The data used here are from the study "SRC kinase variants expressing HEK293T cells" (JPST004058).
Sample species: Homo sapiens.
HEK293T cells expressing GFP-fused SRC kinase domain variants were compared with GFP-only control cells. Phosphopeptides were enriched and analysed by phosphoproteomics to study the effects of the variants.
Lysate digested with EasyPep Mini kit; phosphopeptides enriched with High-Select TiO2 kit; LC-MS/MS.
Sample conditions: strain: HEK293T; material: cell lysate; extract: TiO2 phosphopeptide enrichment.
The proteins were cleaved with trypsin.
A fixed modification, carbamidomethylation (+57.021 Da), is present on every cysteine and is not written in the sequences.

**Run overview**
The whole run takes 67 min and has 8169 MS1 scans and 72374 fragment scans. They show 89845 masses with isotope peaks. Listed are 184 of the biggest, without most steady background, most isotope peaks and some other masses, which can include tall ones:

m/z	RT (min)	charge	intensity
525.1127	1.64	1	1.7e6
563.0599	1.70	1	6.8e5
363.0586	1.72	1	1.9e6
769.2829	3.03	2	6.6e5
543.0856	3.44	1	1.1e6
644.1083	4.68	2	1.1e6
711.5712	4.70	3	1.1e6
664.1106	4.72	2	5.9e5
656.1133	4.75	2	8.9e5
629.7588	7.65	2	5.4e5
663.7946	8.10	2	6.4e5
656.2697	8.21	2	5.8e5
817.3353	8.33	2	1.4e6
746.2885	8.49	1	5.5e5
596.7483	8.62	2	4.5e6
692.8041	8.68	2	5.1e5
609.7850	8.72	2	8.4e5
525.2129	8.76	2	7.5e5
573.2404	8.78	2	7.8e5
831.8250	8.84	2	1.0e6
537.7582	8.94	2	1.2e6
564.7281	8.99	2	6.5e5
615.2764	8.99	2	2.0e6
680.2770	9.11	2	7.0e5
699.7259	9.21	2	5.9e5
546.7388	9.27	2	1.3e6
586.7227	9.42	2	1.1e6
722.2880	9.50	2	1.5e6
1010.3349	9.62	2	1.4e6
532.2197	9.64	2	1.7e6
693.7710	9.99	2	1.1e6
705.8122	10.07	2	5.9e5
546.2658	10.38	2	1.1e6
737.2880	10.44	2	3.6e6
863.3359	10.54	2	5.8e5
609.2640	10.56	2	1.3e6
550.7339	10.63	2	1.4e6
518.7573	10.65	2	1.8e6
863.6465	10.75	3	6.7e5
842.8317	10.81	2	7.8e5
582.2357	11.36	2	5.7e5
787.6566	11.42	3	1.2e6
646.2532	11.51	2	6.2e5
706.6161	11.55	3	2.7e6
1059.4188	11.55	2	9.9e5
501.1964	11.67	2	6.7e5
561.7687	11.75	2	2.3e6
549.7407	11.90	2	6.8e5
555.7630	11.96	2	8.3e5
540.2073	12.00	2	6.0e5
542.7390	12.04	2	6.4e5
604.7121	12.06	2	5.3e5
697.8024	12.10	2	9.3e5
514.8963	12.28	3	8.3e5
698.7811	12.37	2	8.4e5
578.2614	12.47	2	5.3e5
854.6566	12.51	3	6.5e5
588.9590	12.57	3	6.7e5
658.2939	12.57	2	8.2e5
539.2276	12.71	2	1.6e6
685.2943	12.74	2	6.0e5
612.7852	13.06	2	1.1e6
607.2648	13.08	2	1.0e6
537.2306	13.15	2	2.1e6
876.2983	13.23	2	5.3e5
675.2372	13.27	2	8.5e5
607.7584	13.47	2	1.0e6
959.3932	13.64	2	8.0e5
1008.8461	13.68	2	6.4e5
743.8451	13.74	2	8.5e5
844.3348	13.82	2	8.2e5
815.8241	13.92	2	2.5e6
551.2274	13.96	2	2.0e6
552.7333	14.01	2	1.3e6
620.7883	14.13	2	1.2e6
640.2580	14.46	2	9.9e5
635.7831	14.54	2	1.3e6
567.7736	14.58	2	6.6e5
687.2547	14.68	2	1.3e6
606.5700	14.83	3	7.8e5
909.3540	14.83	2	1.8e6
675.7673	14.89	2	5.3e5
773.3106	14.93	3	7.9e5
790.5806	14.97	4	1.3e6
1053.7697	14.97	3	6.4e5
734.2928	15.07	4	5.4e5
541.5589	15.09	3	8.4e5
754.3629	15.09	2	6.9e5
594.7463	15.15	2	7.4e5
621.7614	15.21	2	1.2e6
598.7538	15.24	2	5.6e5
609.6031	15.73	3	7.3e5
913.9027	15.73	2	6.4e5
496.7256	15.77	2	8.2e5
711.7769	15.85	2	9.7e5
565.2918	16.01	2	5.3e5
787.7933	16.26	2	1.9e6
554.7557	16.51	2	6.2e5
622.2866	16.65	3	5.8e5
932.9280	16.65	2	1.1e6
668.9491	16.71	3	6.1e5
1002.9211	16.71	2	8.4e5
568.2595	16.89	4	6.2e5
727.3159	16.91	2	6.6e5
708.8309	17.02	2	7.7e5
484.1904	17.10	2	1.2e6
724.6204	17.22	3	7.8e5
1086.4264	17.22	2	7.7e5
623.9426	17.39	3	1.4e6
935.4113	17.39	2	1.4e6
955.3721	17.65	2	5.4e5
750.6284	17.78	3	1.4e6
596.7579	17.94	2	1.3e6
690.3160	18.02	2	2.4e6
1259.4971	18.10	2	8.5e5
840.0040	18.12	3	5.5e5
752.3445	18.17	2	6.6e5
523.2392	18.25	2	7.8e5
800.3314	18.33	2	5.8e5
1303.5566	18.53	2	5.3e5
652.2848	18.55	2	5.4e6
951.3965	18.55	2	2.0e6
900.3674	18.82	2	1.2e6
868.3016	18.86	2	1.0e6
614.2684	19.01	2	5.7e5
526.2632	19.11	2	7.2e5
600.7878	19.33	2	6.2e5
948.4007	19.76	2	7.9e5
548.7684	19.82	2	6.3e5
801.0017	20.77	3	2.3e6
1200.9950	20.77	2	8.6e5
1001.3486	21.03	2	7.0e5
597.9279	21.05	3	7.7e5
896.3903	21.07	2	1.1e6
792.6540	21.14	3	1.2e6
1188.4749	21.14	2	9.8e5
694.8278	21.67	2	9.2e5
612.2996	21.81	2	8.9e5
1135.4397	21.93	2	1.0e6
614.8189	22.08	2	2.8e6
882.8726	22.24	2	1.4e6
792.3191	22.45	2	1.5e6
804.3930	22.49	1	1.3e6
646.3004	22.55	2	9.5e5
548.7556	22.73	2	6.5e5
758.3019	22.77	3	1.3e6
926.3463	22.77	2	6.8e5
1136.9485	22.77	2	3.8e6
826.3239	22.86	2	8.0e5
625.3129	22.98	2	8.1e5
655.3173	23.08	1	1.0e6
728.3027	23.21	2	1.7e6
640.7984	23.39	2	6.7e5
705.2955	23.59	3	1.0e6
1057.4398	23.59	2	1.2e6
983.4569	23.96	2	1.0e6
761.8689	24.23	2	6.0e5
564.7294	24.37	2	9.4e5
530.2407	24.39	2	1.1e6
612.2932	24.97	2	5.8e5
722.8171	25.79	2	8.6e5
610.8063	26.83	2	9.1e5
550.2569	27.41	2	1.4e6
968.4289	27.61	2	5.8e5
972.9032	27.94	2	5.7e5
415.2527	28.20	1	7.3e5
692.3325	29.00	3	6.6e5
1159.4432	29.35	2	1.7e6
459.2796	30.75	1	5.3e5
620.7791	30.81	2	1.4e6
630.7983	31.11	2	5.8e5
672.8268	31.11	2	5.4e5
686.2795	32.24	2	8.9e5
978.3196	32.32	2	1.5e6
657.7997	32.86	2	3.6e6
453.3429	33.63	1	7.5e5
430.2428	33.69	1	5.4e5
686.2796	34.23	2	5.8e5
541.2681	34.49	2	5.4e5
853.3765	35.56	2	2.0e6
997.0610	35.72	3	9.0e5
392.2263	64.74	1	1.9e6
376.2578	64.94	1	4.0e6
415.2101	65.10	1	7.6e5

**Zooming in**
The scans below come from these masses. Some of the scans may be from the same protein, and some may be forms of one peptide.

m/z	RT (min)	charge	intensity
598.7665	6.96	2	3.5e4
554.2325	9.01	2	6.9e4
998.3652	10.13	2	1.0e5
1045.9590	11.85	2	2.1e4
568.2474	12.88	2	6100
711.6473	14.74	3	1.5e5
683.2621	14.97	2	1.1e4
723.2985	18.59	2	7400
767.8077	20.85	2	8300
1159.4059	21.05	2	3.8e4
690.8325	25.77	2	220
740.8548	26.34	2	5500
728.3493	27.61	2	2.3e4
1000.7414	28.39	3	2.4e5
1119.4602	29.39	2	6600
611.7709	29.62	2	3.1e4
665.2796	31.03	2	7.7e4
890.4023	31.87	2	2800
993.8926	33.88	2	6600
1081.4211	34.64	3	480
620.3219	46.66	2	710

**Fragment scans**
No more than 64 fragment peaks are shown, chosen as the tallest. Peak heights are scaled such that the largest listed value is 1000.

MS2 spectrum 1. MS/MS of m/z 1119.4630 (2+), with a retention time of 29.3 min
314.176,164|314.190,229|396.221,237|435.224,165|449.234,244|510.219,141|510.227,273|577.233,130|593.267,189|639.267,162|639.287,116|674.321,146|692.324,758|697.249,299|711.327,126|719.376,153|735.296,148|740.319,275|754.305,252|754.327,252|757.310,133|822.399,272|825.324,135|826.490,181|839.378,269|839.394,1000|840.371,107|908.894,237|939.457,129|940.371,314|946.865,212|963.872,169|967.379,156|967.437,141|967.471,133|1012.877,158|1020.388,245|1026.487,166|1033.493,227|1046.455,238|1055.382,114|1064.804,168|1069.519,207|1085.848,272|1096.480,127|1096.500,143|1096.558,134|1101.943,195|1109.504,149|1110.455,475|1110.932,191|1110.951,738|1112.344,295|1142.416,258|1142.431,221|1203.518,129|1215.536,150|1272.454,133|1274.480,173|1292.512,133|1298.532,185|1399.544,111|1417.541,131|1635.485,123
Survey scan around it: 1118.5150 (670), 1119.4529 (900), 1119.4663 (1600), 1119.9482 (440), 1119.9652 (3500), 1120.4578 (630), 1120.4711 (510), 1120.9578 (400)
Possible sequences: {"VVDYSQFQESDDADEDYGR": 0.99}
Peak assignments:
  510.227 y4
  639.267 y5
  754.305 y6
  825.324 y7
  940.371 y8
  1055.382 y9
  1142.416 y10
  1399.544 y12
  1020.388 y17++
  314.176 b3
  692.324 b6
  839.394 b7
  967.437 b8
  1096.500 b9
  1298.532 b11
  674.321 b6-H2O
  939.457 a8
  1110.455 p-H2O++
  1110.951 p-NH3++

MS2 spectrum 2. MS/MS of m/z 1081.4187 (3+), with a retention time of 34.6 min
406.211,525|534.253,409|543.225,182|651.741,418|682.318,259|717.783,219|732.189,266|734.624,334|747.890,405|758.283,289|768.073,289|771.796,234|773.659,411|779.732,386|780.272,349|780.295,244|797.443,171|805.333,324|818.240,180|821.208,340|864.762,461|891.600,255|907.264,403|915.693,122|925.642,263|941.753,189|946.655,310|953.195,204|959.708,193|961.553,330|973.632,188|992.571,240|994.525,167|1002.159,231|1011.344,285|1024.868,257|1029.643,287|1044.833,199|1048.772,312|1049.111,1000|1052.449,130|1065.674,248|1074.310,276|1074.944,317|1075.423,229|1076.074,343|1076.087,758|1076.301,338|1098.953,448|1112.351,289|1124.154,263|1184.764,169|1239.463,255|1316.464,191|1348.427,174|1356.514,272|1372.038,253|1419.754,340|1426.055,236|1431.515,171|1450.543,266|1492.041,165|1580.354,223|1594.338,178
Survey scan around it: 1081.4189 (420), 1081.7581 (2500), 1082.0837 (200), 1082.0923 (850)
Possible sequences: {"STGVSFWTQDSDENEQEQQS[Phospho]DTEEGSNK": 0.55, "STGVSFWTQDSDENEQEQQSDT[Phospho]EEGSNK": 0.05}
The fragments leave the site open.
Peak assignments for the leading candidate:
  534.253 y5
  651.741 y11++
  1431.515 y12
  780.295 y13++
  1239.463 y21++
  771.796 y13-NH3++
  1048.772 p-H3PO4+++
  1075.423 p-H2O+++
  1049.111 p-H3PO4+++ isotope

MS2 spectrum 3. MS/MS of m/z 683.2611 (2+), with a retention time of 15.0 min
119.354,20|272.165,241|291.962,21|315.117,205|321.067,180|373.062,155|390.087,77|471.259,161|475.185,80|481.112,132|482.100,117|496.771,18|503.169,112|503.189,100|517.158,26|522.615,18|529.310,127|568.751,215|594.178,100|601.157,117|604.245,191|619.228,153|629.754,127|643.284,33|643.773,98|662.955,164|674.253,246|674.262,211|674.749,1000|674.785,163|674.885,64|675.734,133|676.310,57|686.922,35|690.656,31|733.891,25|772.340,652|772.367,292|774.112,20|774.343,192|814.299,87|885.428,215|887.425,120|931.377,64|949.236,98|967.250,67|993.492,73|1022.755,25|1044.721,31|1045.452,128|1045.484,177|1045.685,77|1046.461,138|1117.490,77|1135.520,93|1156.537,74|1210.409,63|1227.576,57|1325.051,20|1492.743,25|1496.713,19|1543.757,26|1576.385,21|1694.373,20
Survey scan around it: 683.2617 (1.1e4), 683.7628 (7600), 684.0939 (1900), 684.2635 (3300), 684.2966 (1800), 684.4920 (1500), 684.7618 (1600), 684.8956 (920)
Possible sequences: {"CCCIY[Phospho]EKPR": 0.99}
Peak assignments:
  529.310 y4
  772.340 y5
  885.428 y6
  1045.452 y7
  321.067 b2
  594.178 b4
  674.253 p-H2O++
  674.749 p-NH3++
  1046.461 y7 isotope

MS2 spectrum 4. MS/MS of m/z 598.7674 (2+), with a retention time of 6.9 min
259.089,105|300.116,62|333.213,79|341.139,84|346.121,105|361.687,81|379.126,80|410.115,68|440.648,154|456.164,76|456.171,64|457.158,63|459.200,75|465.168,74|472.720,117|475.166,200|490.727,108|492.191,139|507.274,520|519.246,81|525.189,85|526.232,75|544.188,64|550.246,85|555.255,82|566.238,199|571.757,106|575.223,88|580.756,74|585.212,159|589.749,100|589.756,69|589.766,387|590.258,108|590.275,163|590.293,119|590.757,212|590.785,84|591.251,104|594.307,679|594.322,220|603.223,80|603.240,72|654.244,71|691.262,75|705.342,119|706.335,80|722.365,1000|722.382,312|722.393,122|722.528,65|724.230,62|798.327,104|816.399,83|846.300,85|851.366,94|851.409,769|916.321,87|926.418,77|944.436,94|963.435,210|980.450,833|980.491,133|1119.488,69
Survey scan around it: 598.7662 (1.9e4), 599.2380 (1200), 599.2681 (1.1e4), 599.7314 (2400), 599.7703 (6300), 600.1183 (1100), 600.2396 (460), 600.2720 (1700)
Possible sequences: {"SEEEQSSSSVK": 0.99}
Peak assignments:
  333.213 y3
  507.274 y5
  594.307 y6
  722.365 y7
  361.687 y7++
  851.409 y8
  980.450 y9
  490.727 y9++
  555.255 y10++
  346.121 b3
  475.166 b4
  603.223 b5
  705.342 y7-NH3
  963.435 y9-NH3
  457.158 b4-H2O
  585.212 b5-H2O
  846.300 b8-H2O
  589.766 p-H2O++
  590.258 p-NH3++
  259.089 int(EE)

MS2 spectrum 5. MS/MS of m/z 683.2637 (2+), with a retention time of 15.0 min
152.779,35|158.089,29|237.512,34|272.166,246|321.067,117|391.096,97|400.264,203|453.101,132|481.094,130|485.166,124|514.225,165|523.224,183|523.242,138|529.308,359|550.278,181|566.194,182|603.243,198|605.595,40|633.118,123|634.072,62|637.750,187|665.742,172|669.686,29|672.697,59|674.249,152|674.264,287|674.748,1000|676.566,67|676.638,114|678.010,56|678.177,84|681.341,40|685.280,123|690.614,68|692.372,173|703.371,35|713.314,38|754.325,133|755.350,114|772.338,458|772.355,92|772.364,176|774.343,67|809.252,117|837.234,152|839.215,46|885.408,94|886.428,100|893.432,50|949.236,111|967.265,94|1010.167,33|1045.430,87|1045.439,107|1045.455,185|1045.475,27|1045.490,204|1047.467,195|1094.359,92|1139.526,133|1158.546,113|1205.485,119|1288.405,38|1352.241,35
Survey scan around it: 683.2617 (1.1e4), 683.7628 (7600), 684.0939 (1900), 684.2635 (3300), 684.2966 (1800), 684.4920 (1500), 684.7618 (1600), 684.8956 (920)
Same precursor as scan 3 and at about the same time. Recurring here: scan 3's b2, y4, y5, y6 and y7.
Possible sequences: {"CCCIY[Phospho]EKPR": 0.99}
Peak assignments:
  272.166 y2
  400.264 y3
  529.308 y4
  772.338 y5
  885.408 y6
  1045.455 y7
  523.224 y7++
  1205.485 y8
  603.243 y8++
  321.067 b2
  481.094 b3
  1094.359 b7
  158.089 y1-NH3
  754.325 y5-H2O
  514.225 y7-H2O++
  453.101 a3
  674.249 p-H2O++
  674.748 p-NH3++

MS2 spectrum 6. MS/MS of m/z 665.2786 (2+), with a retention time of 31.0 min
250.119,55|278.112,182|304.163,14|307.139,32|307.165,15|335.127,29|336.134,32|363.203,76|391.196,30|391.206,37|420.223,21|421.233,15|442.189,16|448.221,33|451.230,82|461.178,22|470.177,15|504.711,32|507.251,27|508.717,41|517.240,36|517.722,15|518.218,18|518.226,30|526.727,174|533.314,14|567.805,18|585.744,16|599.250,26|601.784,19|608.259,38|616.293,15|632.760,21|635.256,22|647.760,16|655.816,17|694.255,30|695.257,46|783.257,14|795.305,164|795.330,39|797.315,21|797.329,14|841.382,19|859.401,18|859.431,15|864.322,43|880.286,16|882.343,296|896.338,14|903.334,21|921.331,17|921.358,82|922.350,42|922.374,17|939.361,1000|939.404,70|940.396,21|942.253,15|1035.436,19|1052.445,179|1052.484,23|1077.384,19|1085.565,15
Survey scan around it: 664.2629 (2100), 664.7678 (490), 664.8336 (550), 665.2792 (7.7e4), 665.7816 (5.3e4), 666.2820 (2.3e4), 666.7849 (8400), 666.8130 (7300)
Possible sequences: {"GGYIGSTY[Phospho]FER": 0.99}
Peak assignments:
  304.163 y2
  451.230 y3
  694.255 y4
  795.305 y5
  882.343 y6
  939.361 y7
  470.177 y7++
  1052.445 y8
  526.727 y8++
  608.259 y9++
  278.112 b3
  391.196 b4
  448.221 b5
  864.322 y6-H2O
  921.358 y7-H2O
  922.350 y7-NH3
  461.178 y7-H2O++
  1035.436 y8-NH3
  517.722 y8-H2O++
  518.218 y8-NH3++
  599.250 y9-H2O++
  517.240 b6-H2O
  250.119 a3
  363.203 a4
  420.223 a5
  616.293 p-H3PO4++

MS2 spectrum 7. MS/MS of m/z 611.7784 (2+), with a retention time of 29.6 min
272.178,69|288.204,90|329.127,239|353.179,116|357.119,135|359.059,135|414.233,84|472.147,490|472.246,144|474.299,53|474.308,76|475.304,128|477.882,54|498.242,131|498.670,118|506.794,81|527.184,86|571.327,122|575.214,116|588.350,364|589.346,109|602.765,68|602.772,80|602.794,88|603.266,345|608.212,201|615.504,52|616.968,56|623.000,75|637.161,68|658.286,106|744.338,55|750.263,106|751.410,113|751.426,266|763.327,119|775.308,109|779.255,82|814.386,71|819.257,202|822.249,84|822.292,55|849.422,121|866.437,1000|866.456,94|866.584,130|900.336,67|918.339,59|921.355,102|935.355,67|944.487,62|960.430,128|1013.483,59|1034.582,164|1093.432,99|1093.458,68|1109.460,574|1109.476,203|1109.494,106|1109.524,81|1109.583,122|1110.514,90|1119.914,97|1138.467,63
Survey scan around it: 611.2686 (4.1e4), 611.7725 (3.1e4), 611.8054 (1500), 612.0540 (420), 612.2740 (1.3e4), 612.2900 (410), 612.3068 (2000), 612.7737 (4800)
Possible sequences: {"IY[Phospho]DYNSVIR": 0.99}
Peak assignments:
  288.204 y2
  474.308 y4
  588.350 y5
  751.410 y6
  866.437 y7
  1109.460 y8
  357.119 b2
  472.147 b3
  935.355 b7
  571.327 y5-NH3
  849.422 y7-NH3
  819.257 b6-NH3
  918.339 b7-NH3
  329.127 a2
  602.772 p-H2O++
  603.266 p-NH3++
  414.233 int(NSVI)

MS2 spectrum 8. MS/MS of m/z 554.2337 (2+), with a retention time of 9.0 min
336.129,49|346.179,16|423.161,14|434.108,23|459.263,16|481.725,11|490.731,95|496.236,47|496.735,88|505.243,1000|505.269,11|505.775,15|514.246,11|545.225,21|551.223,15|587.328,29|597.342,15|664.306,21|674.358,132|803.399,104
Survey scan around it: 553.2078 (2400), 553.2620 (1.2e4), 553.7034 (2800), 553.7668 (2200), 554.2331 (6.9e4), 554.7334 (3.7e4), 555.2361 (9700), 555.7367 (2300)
Possible sequences: {"S[Phospho]HESQLGNR": 0.99}
Peak assignments:
  346.179 y3
  459.263 y4
  587.328 y5
  674.358 y6
  803.399 y7
  434.108 b3
  336.129 b3-H3PO4
  423.161 b4-H3PO4
  551.223 b5-H3PO4
  664.306 b6-H3PO4
  505.243 p-H3PO4++
  545.225 p-H2O++

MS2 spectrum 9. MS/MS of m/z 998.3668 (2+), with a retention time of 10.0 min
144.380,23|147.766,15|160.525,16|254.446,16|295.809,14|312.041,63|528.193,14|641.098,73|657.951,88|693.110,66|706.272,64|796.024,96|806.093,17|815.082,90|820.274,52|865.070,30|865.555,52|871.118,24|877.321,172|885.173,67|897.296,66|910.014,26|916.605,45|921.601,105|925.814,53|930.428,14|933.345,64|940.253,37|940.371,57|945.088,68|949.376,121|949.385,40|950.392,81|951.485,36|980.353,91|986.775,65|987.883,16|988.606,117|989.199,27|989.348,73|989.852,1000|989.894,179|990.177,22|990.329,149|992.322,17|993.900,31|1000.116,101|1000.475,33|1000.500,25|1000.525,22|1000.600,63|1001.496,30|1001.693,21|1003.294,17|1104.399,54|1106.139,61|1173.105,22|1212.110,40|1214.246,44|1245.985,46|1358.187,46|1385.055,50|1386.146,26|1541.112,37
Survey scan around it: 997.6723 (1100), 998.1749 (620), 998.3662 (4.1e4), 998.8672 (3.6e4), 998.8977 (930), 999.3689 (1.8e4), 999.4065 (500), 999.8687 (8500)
Possible sequences: no peptide assigned

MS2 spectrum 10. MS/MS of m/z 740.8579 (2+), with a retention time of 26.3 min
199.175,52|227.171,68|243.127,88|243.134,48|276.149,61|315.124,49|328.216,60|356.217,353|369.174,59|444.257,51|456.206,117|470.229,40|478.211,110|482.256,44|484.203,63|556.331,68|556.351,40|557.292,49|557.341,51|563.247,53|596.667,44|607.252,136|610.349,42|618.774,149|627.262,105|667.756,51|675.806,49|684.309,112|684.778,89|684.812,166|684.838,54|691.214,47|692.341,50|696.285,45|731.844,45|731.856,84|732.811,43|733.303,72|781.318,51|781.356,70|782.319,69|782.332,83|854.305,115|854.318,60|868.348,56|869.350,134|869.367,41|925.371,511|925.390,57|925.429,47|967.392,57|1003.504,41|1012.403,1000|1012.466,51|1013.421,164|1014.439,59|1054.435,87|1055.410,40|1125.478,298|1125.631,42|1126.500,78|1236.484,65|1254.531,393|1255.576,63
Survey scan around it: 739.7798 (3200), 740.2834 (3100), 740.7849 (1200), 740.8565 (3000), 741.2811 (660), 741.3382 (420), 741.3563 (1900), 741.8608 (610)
Possible sequences: {"ILELSGSSSEDSEK": 0.99}
Peak assignments:
  478.211 y4
  607.252 y5
  781.318 y7
  868.348 y8
  925.371 y9
  1012.403 y10
  1125.478 y11
  563.247 y11++
  1254.531 y12
  684.309 y13++
  227.171 b2
  356.217 b3
  556.331 b5
  731.844 p-H2O++
  243.134 int(LE)
  684.812 y13++ isotope

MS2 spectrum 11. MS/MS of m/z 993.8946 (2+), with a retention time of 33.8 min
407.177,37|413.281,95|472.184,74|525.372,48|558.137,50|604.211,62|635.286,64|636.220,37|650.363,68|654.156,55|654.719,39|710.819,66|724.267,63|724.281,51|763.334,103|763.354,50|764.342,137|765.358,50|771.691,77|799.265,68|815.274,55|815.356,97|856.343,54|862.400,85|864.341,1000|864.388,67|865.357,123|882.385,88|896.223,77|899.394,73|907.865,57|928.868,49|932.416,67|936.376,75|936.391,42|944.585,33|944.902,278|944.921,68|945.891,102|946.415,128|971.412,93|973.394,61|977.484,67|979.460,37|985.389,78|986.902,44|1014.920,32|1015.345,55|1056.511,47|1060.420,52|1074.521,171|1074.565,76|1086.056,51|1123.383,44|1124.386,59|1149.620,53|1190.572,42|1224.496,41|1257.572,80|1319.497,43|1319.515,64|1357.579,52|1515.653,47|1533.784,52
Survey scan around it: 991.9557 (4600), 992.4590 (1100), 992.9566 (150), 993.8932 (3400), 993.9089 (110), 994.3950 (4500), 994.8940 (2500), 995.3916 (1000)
Possible sequences: {"MQPDCS[Phospho]NPLTLDECAR": 0.90}
Peak assignments:
  763.334 y6
  864.388 y7
  977.484 y8
  1074.521 y9
  864.341 y14++
  472.184 b4
  1123.383 b9
  1056.511 y9-H2O
  1257.572 y11-H3PO4
  815.356 y14-H3PO4++
  815.274 b7-H3PO4
  896.223 b7-NH3
  1319.515 b11-H2O
  944.902 p-H3PO4++
  985.389 p-NH3++
  654.156 int(PDCS[Phospho]N)
  1124.386 b9 isotope

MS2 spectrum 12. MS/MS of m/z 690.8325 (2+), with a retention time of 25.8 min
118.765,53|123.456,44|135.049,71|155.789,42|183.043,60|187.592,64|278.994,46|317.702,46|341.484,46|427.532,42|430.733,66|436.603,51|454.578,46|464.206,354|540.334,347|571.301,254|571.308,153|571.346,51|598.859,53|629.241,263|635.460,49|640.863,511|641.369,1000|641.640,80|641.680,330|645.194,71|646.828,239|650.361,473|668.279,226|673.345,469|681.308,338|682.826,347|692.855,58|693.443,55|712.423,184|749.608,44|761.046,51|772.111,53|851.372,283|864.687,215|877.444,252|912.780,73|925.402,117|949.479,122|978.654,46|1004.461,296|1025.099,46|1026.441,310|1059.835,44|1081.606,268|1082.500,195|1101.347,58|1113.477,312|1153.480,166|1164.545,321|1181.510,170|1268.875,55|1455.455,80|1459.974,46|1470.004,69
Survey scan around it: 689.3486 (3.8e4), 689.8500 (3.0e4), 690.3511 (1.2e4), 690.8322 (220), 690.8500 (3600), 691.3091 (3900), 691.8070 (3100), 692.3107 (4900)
Possible sequences: no reliable match

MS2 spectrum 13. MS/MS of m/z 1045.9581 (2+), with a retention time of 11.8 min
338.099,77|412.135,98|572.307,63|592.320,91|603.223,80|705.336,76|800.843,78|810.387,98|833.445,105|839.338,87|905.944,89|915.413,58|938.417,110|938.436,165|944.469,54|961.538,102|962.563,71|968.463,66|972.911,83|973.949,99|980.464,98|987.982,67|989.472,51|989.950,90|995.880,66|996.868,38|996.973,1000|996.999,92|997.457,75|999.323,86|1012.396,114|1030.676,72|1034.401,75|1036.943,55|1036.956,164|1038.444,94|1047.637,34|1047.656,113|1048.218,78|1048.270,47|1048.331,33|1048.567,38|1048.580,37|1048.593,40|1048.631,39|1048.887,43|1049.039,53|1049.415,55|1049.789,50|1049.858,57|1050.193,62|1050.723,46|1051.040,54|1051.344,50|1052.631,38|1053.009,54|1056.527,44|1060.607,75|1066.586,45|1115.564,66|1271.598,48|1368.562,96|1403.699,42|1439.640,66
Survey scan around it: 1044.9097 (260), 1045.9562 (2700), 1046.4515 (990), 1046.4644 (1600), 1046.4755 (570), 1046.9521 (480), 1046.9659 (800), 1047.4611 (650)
Possible sequences: {"SEEEQSSSS[Phospho]VKKDETNVK": 0.30, "SEEEQSS[Phospho]SSVKKDETNVK": 0.25, "SEEEQSSS[Phospho]SVKKDETNVK": 0.15, "SEEEQS[Phospho]SSSVKKDETNVK": 0.10}
The fragments leave the site open.
Peak assignments for the leading candidate:
  705.336 y6
  833.445 y7
  961.538 y8
  1060.607 y9
  603.223 b5
  972.911 b17++
  572.307 y5-H2O
  1368.562 b12-H2O
  996.973 p-H3PO4++
  1036.956 p-H2O++

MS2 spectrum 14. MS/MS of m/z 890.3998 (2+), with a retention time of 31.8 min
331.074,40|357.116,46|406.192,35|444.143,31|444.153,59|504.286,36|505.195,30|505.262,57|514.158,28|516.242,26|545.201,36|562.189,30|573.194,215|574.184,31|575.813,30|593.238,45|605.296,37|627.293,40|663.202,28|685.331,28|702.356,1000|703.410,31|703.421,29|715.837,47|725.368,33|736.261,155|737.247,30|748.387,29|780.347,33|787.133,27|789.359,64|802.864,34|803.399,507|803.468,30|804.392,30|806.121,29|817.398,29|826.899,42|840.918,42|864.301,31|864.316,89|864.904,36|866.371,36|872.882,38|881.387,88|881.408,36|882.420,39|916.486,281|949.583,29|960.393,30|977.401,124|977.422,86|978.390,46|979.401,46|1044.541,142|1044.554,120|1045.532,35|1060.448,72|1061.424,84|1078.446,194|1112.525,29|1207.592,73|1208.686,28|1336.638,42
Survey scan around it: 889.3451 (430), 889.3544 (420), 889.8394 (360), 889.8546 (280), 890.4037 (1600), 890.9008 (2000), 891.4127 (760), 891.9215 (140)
Possible sequences: {"SY[Phospho]IEYQLTPTNTNR": 0.99}
Peak assignments:
  605.296 y5
  702.356 y6
  803.399 y7
  916.486 y8
  1044.541 y9
  1207.592 y10
  1336.638 y11
  725.368 y12++
  331.074 b2
  444.153 b3
  573.194 b4
  736.261 b5
  864.316 b6
  977.401 b7
  1078.446 b8
  685.331 y6-NH3
  1060.448 b8-H2O
  1061.424 b8-NH3
  545.201 a4
  881.387 p-H2O++

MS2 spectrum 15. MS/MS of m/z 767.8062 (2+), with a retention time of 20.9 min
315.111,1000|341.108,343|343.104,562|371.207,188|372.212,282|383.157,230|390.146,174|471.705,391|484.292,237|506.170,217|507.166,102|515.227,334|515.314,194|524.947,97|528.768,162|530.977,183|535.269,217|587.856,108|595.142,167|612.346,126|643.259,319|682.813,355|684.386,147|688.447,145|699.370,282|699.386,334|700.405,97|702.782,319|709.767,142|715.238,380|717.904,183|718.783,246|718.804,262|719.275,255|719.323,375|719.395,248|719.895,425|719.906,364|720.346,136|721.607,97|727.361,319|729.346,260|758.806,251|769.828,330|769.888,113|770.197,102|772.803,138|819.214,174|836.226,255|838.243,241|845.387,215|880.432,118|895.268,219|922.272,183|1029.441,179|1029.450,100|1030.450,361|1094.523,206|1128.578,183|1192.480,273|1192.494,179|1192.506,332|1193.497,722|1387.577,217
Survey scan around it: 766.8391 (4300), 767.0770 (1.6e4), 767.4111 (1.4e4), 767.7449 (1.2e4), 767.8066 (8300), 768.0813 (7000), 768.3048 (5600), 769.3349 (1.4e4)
Possible sequences: {"VY[Phospho]YSY[Phospho]SQISHK": 0.80, "VY[Phospho]YS[Phospho]YSQISHK": 0.10, "VY[Phospho]YSYS[Phospho]QISHK": 0.05}
The fragments leave the site open.
Peak assignments for the leading candidate:
  371.207 y3
  484.292 y4
  612.346 y5
  699.386 y6
  471.705 y7++
  1029.441 y8
  515.227 y8++
  1192.506 y9
  343.104 b2
  506.170 b3
  836.226 b5
  709.767 y10-NH3++
  315.111 a2
  718.804 p-H3PO4++
  758.806 p-H2O++

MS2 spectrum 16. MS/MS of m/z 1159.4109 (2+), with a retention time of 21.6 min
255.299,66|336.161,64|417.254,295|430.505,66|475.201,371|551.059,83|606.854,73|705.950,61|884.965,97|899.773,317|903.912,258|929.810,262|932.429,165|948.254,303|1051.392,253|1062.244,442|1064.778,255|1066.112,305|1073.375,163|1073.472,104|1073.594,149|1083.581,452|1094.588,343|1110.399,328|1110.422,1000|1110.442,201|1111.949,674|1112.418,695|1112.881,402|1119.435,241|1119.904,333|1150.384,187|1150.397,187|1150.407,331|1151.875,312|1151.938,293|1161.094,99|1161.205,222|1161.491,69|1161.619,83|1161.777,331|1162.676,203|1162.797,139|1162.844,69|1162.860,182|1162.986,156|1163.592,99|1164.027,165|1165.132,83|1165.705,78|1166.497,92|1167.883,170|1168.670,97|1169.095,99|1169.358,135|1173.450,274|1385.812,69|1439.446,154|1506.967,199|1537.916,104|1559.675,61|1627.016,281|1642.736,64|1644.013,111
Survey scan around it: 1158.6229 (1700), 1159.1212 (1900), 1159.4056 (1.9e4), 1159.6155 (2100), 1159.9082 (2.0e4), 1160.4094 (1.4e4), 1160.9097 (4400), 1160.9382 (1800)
Possible sequences: no confident match

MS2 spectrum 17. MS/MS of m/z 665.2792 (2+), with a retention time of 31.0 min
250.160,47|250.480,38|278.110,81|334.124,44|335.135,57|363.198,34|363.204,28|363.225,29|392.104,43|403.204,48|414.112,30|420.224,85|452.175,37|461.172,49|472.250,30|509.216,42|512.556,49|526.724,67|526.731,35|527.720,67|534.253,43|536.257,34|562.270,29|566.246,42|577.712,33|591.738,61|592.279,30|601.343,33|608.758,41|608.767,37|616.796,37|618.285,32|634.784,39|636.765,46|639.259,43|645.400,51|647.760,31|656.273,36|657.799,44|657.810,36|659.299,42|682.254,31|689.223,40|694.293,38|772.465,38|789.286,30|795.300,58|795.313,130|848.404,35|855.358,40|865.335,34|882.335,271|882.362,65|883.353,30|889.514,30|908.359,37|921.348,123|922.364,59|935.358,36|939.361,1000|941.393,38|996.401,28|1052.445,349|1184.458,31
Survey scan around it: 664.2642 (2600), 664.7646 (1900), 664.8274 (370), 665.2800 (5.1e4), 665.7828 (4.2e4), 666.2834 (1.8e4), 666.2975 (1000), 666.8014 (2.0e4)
The same precursor as scan 6 and at about the same time. Shared peaks include that scan's b3, y5, y6, y7, y8 and y8++.
Possible sequences: {"GGYIGSTY[Phospho]FER": 0.99}
Peak assignments:
  795.313 y5
  882.335 y6
  939.361 y7
  1052.445 y8
  526.724 y8++
  636.765 y10++
  278.110 b3
  921.348 y7-H2O
  461.172 y7-H2O++
  618.285 b7-H2O
  656.273 p-H2O++

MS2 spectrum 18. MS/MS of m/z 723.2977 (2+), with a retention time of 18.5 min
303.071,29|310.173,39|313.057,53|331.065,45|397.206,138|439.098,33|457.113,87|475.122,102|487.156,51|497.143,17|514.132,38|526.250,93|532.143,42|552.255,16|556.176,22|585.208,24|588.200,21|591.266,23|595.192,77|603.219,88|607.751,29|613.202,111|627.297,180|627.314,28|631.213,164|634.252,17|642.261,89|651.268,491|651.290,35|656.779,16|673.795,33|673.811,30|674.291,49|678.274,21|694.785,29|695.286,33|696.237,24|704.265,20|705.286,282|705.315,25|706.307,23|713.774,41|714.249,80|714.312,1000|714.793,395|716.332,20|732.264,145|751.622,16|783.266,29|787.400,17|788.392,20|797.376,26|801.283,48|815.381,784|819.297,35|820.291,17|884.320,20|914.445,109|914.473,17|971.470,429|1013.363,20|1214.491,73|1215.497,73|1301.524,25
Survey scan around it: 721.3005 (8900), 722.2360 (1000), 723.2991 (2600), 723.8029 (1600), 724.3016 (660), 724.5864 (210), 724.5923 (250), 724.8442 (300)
Possible sequences: {"GSSY[Phospho]GVTSTESYK": 0.99}
Peak assignments:
  310.173 y2
  397.206 y3
  526.250 y4
  627.297 y5
  815.381 y7
  914.445 y8
  971.470 y9
  1214.491 y10
  607.751 y10++
  1301.524 y11
  651.268 y11++
  694.785 y12++
  475.122 b4
  532.143 b5
  631.213 b6
  732.264 b7
  819.297 b8
  797.376 y7-H2O
  642.261 y11-H2O++
  457.113 b4-H2O
  514.132 b5-H2O
  613.202 b6-H2O
  714.249 b7-H2O
  801.283 b8-H2O
  603.219 a6
  704.265 a7
  714.793 p-NH3++
  487.156 int(SY[Phospho]GV)
  695.286 y12++ isotope
  1215.497 y10 isotope

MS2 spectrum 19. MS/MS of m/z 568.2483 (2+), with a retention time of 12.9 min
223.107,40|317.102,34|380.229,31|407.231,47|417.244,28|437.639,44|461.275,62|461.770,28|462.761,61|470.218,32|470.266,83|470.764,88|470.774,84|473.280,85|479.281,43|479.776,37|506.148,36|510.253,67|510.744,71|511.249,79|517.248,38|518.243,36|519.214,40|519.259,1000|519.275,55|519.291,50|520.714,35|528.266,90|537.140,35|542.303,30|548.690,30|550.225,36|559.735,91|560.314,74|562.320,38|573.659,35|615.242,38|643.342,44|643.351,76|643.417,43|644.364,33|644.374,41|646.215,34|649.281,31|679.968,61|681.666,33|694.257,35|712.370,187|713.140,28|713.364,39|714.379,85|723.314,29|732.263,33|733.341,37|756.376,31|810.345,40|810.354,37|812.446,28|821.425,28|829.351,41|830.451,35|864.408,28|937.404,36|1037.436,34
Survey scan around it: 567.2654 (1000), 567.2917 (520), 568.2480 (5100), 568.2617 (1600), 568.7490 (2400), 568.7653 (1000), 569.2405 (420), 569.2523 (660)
Possible sequences: {"KVS[Phospho]T[Phospho]SGQIR": 0.85, "KVS[Phospho]TS[Phospho]GQIR": 0.15}
The fragments leave the site open.
Peak assignments for the leading candidate:
  473.280 y4
  560.314 y5
  542.303 y5-H2O
  643.351 y6-H3PO4
  723.314 y6-H2O
  810.354 y7-H3PO4
  519.259 p-H3PO4++
  559.735 p-NH3++

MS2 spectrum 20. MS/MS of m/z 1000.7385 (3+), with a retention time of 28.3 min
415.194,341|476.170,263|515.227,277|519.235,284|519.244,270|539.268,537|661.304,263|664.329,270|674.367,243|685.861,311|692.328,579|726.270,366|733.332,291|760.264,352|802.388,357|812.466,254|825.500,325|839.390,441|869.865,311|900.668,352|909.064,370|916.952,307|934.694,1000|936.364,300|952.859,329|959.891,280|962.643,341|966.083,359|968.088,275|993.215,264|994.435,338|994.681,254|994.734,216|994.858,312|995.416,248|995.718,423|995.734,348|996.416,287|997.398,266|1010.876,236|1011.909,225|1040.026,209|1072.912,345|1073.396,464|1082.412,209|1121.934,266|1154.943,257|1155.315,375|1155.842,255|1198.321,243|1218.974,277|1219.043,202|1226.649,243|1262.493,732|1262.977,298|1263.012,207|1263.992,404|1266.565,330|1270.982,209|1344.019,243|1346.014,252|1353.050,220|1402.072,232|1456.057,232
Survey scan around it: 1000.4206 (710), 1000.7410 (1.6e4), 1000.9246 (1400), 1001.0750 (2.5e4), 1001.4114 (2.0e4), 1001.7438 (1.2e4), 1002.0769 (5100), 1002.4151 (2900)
Possible sequences: {"VVDYSQFQESDDADEDY[Phospho]GRDSGPPTK": 0.25, "VVDYSQFQES[Phospho]DDADEDYGRDSGPPTK": 0.20, "VVDYSQFQESDDADEDYGRDS[Phospho]GPPTK": 0.10}
The fragments leave the site open.
Peak assignments for the leading candidate:
  952.859 y17++
  1154.943 y20++
  1218.974 y21++
  1262.493 y22++
  1344.019 y23++
  934.694 y24+++
  692.328 b6
  839.390 b7
  664.329 a6
  994.734 p-H2O+++

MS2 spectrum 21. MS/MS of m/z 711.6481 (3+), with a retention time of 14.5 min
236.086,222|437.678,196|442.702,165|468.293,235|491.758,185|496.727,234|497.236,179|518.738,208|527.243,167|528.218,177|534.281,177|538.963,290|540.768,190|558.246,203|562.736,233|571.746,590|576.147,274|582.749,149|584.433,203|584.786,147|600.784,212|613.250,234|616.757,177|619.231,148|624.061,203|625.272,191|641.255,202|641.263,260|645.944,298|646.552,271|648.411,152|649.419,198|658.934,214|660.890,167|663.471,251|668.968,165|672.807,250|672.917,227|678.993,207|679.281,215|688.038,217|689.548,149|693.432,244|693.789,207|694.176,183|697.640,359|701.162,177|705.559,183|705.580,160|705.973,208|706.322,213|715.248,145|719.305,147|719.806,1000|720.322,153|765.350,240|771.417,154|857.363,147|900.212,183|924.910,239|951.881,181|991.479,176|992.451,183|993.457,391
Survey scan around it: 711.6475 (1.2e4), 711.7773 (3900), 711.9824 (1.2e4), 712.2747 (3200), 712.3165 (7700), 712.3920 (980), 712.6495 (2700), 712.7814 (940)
Possible sequences: {"TPSPKEEDEEPES[Phospho]PPEKK": 0.55}
Peak assignments:
  765.350 y6
  625.272 y10++
  442.702 b8++
  571.746 b10++
  616.757 y10-NH3++
  562.736 b10-H2O++
  719.305 b13-H3PO4++
  678.993 p-H3PO4+++
  705.973 p-NH3+++

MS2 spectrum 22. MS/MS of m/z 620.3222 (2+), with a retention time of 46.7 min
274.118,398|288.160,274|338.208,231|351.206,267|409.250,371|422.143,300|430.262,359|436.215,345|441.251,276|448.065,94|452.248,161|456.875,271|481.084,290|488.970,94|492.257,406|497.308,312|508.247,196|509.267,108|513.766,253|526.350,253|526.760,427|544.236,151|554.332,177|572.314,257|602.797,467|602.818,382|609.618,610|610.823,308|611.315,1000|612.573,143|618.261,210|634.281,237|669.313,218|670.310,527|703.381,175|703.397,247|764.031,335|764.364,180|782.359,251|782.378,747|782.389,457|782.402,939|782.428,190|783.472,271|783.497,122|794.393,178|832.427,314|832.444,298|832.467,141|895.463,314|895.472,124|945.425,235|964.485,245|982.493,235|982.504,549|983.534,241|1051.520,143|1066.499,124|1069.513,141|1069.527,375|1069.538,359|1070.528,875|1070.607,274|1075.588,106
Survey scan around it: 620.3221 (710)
Possible sequences: {"GLSSLLCNFTK": 0.98}
Peak assignments:
  782.389 y6
  895.472 y7
  982.504 y8
  1069.538 y9
  1051.520 y9-H2O
  526.760 y9-NH3++
  611.315 p-H2O++

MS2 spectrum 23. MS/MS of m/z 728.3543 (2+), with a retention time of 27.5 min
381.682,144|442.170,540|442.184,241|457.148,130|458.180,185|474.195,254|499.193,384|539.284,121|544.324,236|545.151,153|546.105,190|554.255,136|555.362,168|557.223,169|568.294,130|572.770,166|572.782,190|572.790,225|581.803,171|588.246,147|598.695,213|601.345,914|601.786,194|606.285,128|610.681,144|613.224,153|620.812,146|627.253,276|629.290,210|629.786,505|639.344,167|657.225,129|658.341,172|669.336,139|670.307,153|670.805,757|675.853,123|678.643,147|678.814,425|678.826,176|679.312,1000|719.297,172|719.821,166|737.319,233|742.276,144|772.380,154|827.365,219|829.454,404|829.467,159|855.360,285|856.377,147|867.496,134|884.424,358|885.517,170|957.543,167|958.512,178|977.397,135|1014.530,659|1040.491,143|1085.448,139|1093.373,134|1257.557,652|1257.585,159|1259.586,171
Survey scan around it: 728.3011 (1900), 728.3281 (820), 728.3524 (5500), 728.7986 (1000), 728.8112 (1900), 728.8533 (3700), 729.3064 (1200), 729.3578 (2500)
Possible sequences: {"VVY[Phospho]GGADIGQQIR": 0.99}
Peak assignments:
  544.324 y4
  601.345 y5
  829.454 y7
  1014.530 y10
  1257.557 y11
  629.290 y11++
  678.814 y12++
  442.170 b3
  499.193 b4
  627.253 b6
  742.276 b7
  855.360 b8
  670.307 y12-NH3++
  827.365 a8
  457.148 int(VY[Phospho]GG)

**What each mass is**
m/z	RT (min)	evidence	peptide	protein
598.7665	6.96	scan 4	SEEEQSSSSVK	HNRNPC
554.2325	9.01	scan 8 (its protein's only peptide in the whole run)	S[Phospho]HESQLGNR	KSR1 (rests on one peptide)
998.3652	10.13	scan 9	unknown	-
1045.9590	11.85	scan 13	SEEEQSSSS[Phospho]VKKDETNVK (site uncertain)	HNRNPC
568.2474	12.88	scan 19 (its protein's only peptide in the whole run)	KVS[Phospho]T[Phospho]SGQIR (site uncertain)	DGKH (or a close relative) (rests on one peptide)
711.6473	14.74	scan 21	TPSPKEEDEEPES[Phospho]PPEKK (uncertain)	NUCKS1, if the peptide is right
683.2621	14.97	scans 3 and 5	CCCIY[Phospho]EKPR	PPP1R11
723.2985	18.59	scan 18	GSSY[Phospho]GVTSTESYK	RBM10
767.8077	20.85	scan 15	VY[Phospho]YSY[Phospho]SQISHK (site uncertain)	TFIP11
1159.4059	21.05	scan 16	unknown	-
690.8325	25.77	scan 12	unknown	-
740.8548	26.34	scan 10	ILELSGSSSEDSEK	PRKDC
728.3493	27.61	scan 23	VVY[Phospho]GGADIGQQIR	DDX3X (or a close relative)
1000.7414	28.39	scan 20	VVDYSQFQESDDADEDY[Phospho]GRDSGPPTK (only a guess)	NUCKS1, if the peptide is right
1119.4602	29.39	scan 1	VVDYSQFQESDDADEDYGR	NUCKS1
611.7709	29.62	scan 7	IY[Phospho]DYNSVIR	SNX9
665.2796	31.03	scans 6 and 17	GGYIGSTY[Phospho]FER	UBE2M
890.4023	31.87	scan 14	SY[Phospho]IEYQLTPTNTNR	SNX9
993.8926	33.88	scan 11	MQPDCS[Phospho]NPLTLDECAR	TFIP11
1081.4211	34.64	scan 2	STGVSFWTQDSDENEQEQQS[Phospho]DTEEGSNK (uncertain)	PPP1R12A, if the peptide is right
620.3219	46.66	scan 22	GLSSLLCNFTK	PRKDC

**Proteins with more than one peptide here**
- Scans 4 and 13: 2 peptides of Heterogeneous nuclear ribonucleoproteins C1/C2 (HNRNPC, P07910). These scans cover residues 233-250 of its 306 residues.
- Scans 7 and 14: 2 peptides of Sorting nexin-9 (SNX9, Q9Y5X1). These scans cover residues 268-281 and 560-568 of its 595 residues.
- Scans 10 and 22: 2 peptides of DNA-dependent protein kinase catalytic subunit (PRKDC, P78527). These scans cover residues 226-236 and 3359-3372 of its 4128 residues.
- Scans 11 and 15: 2 peptides of Tuftelin-interacting protein 11 (TFIP11, Q9UBB9). These scans cover residues 278-288 and 387-402 of its 837 residues.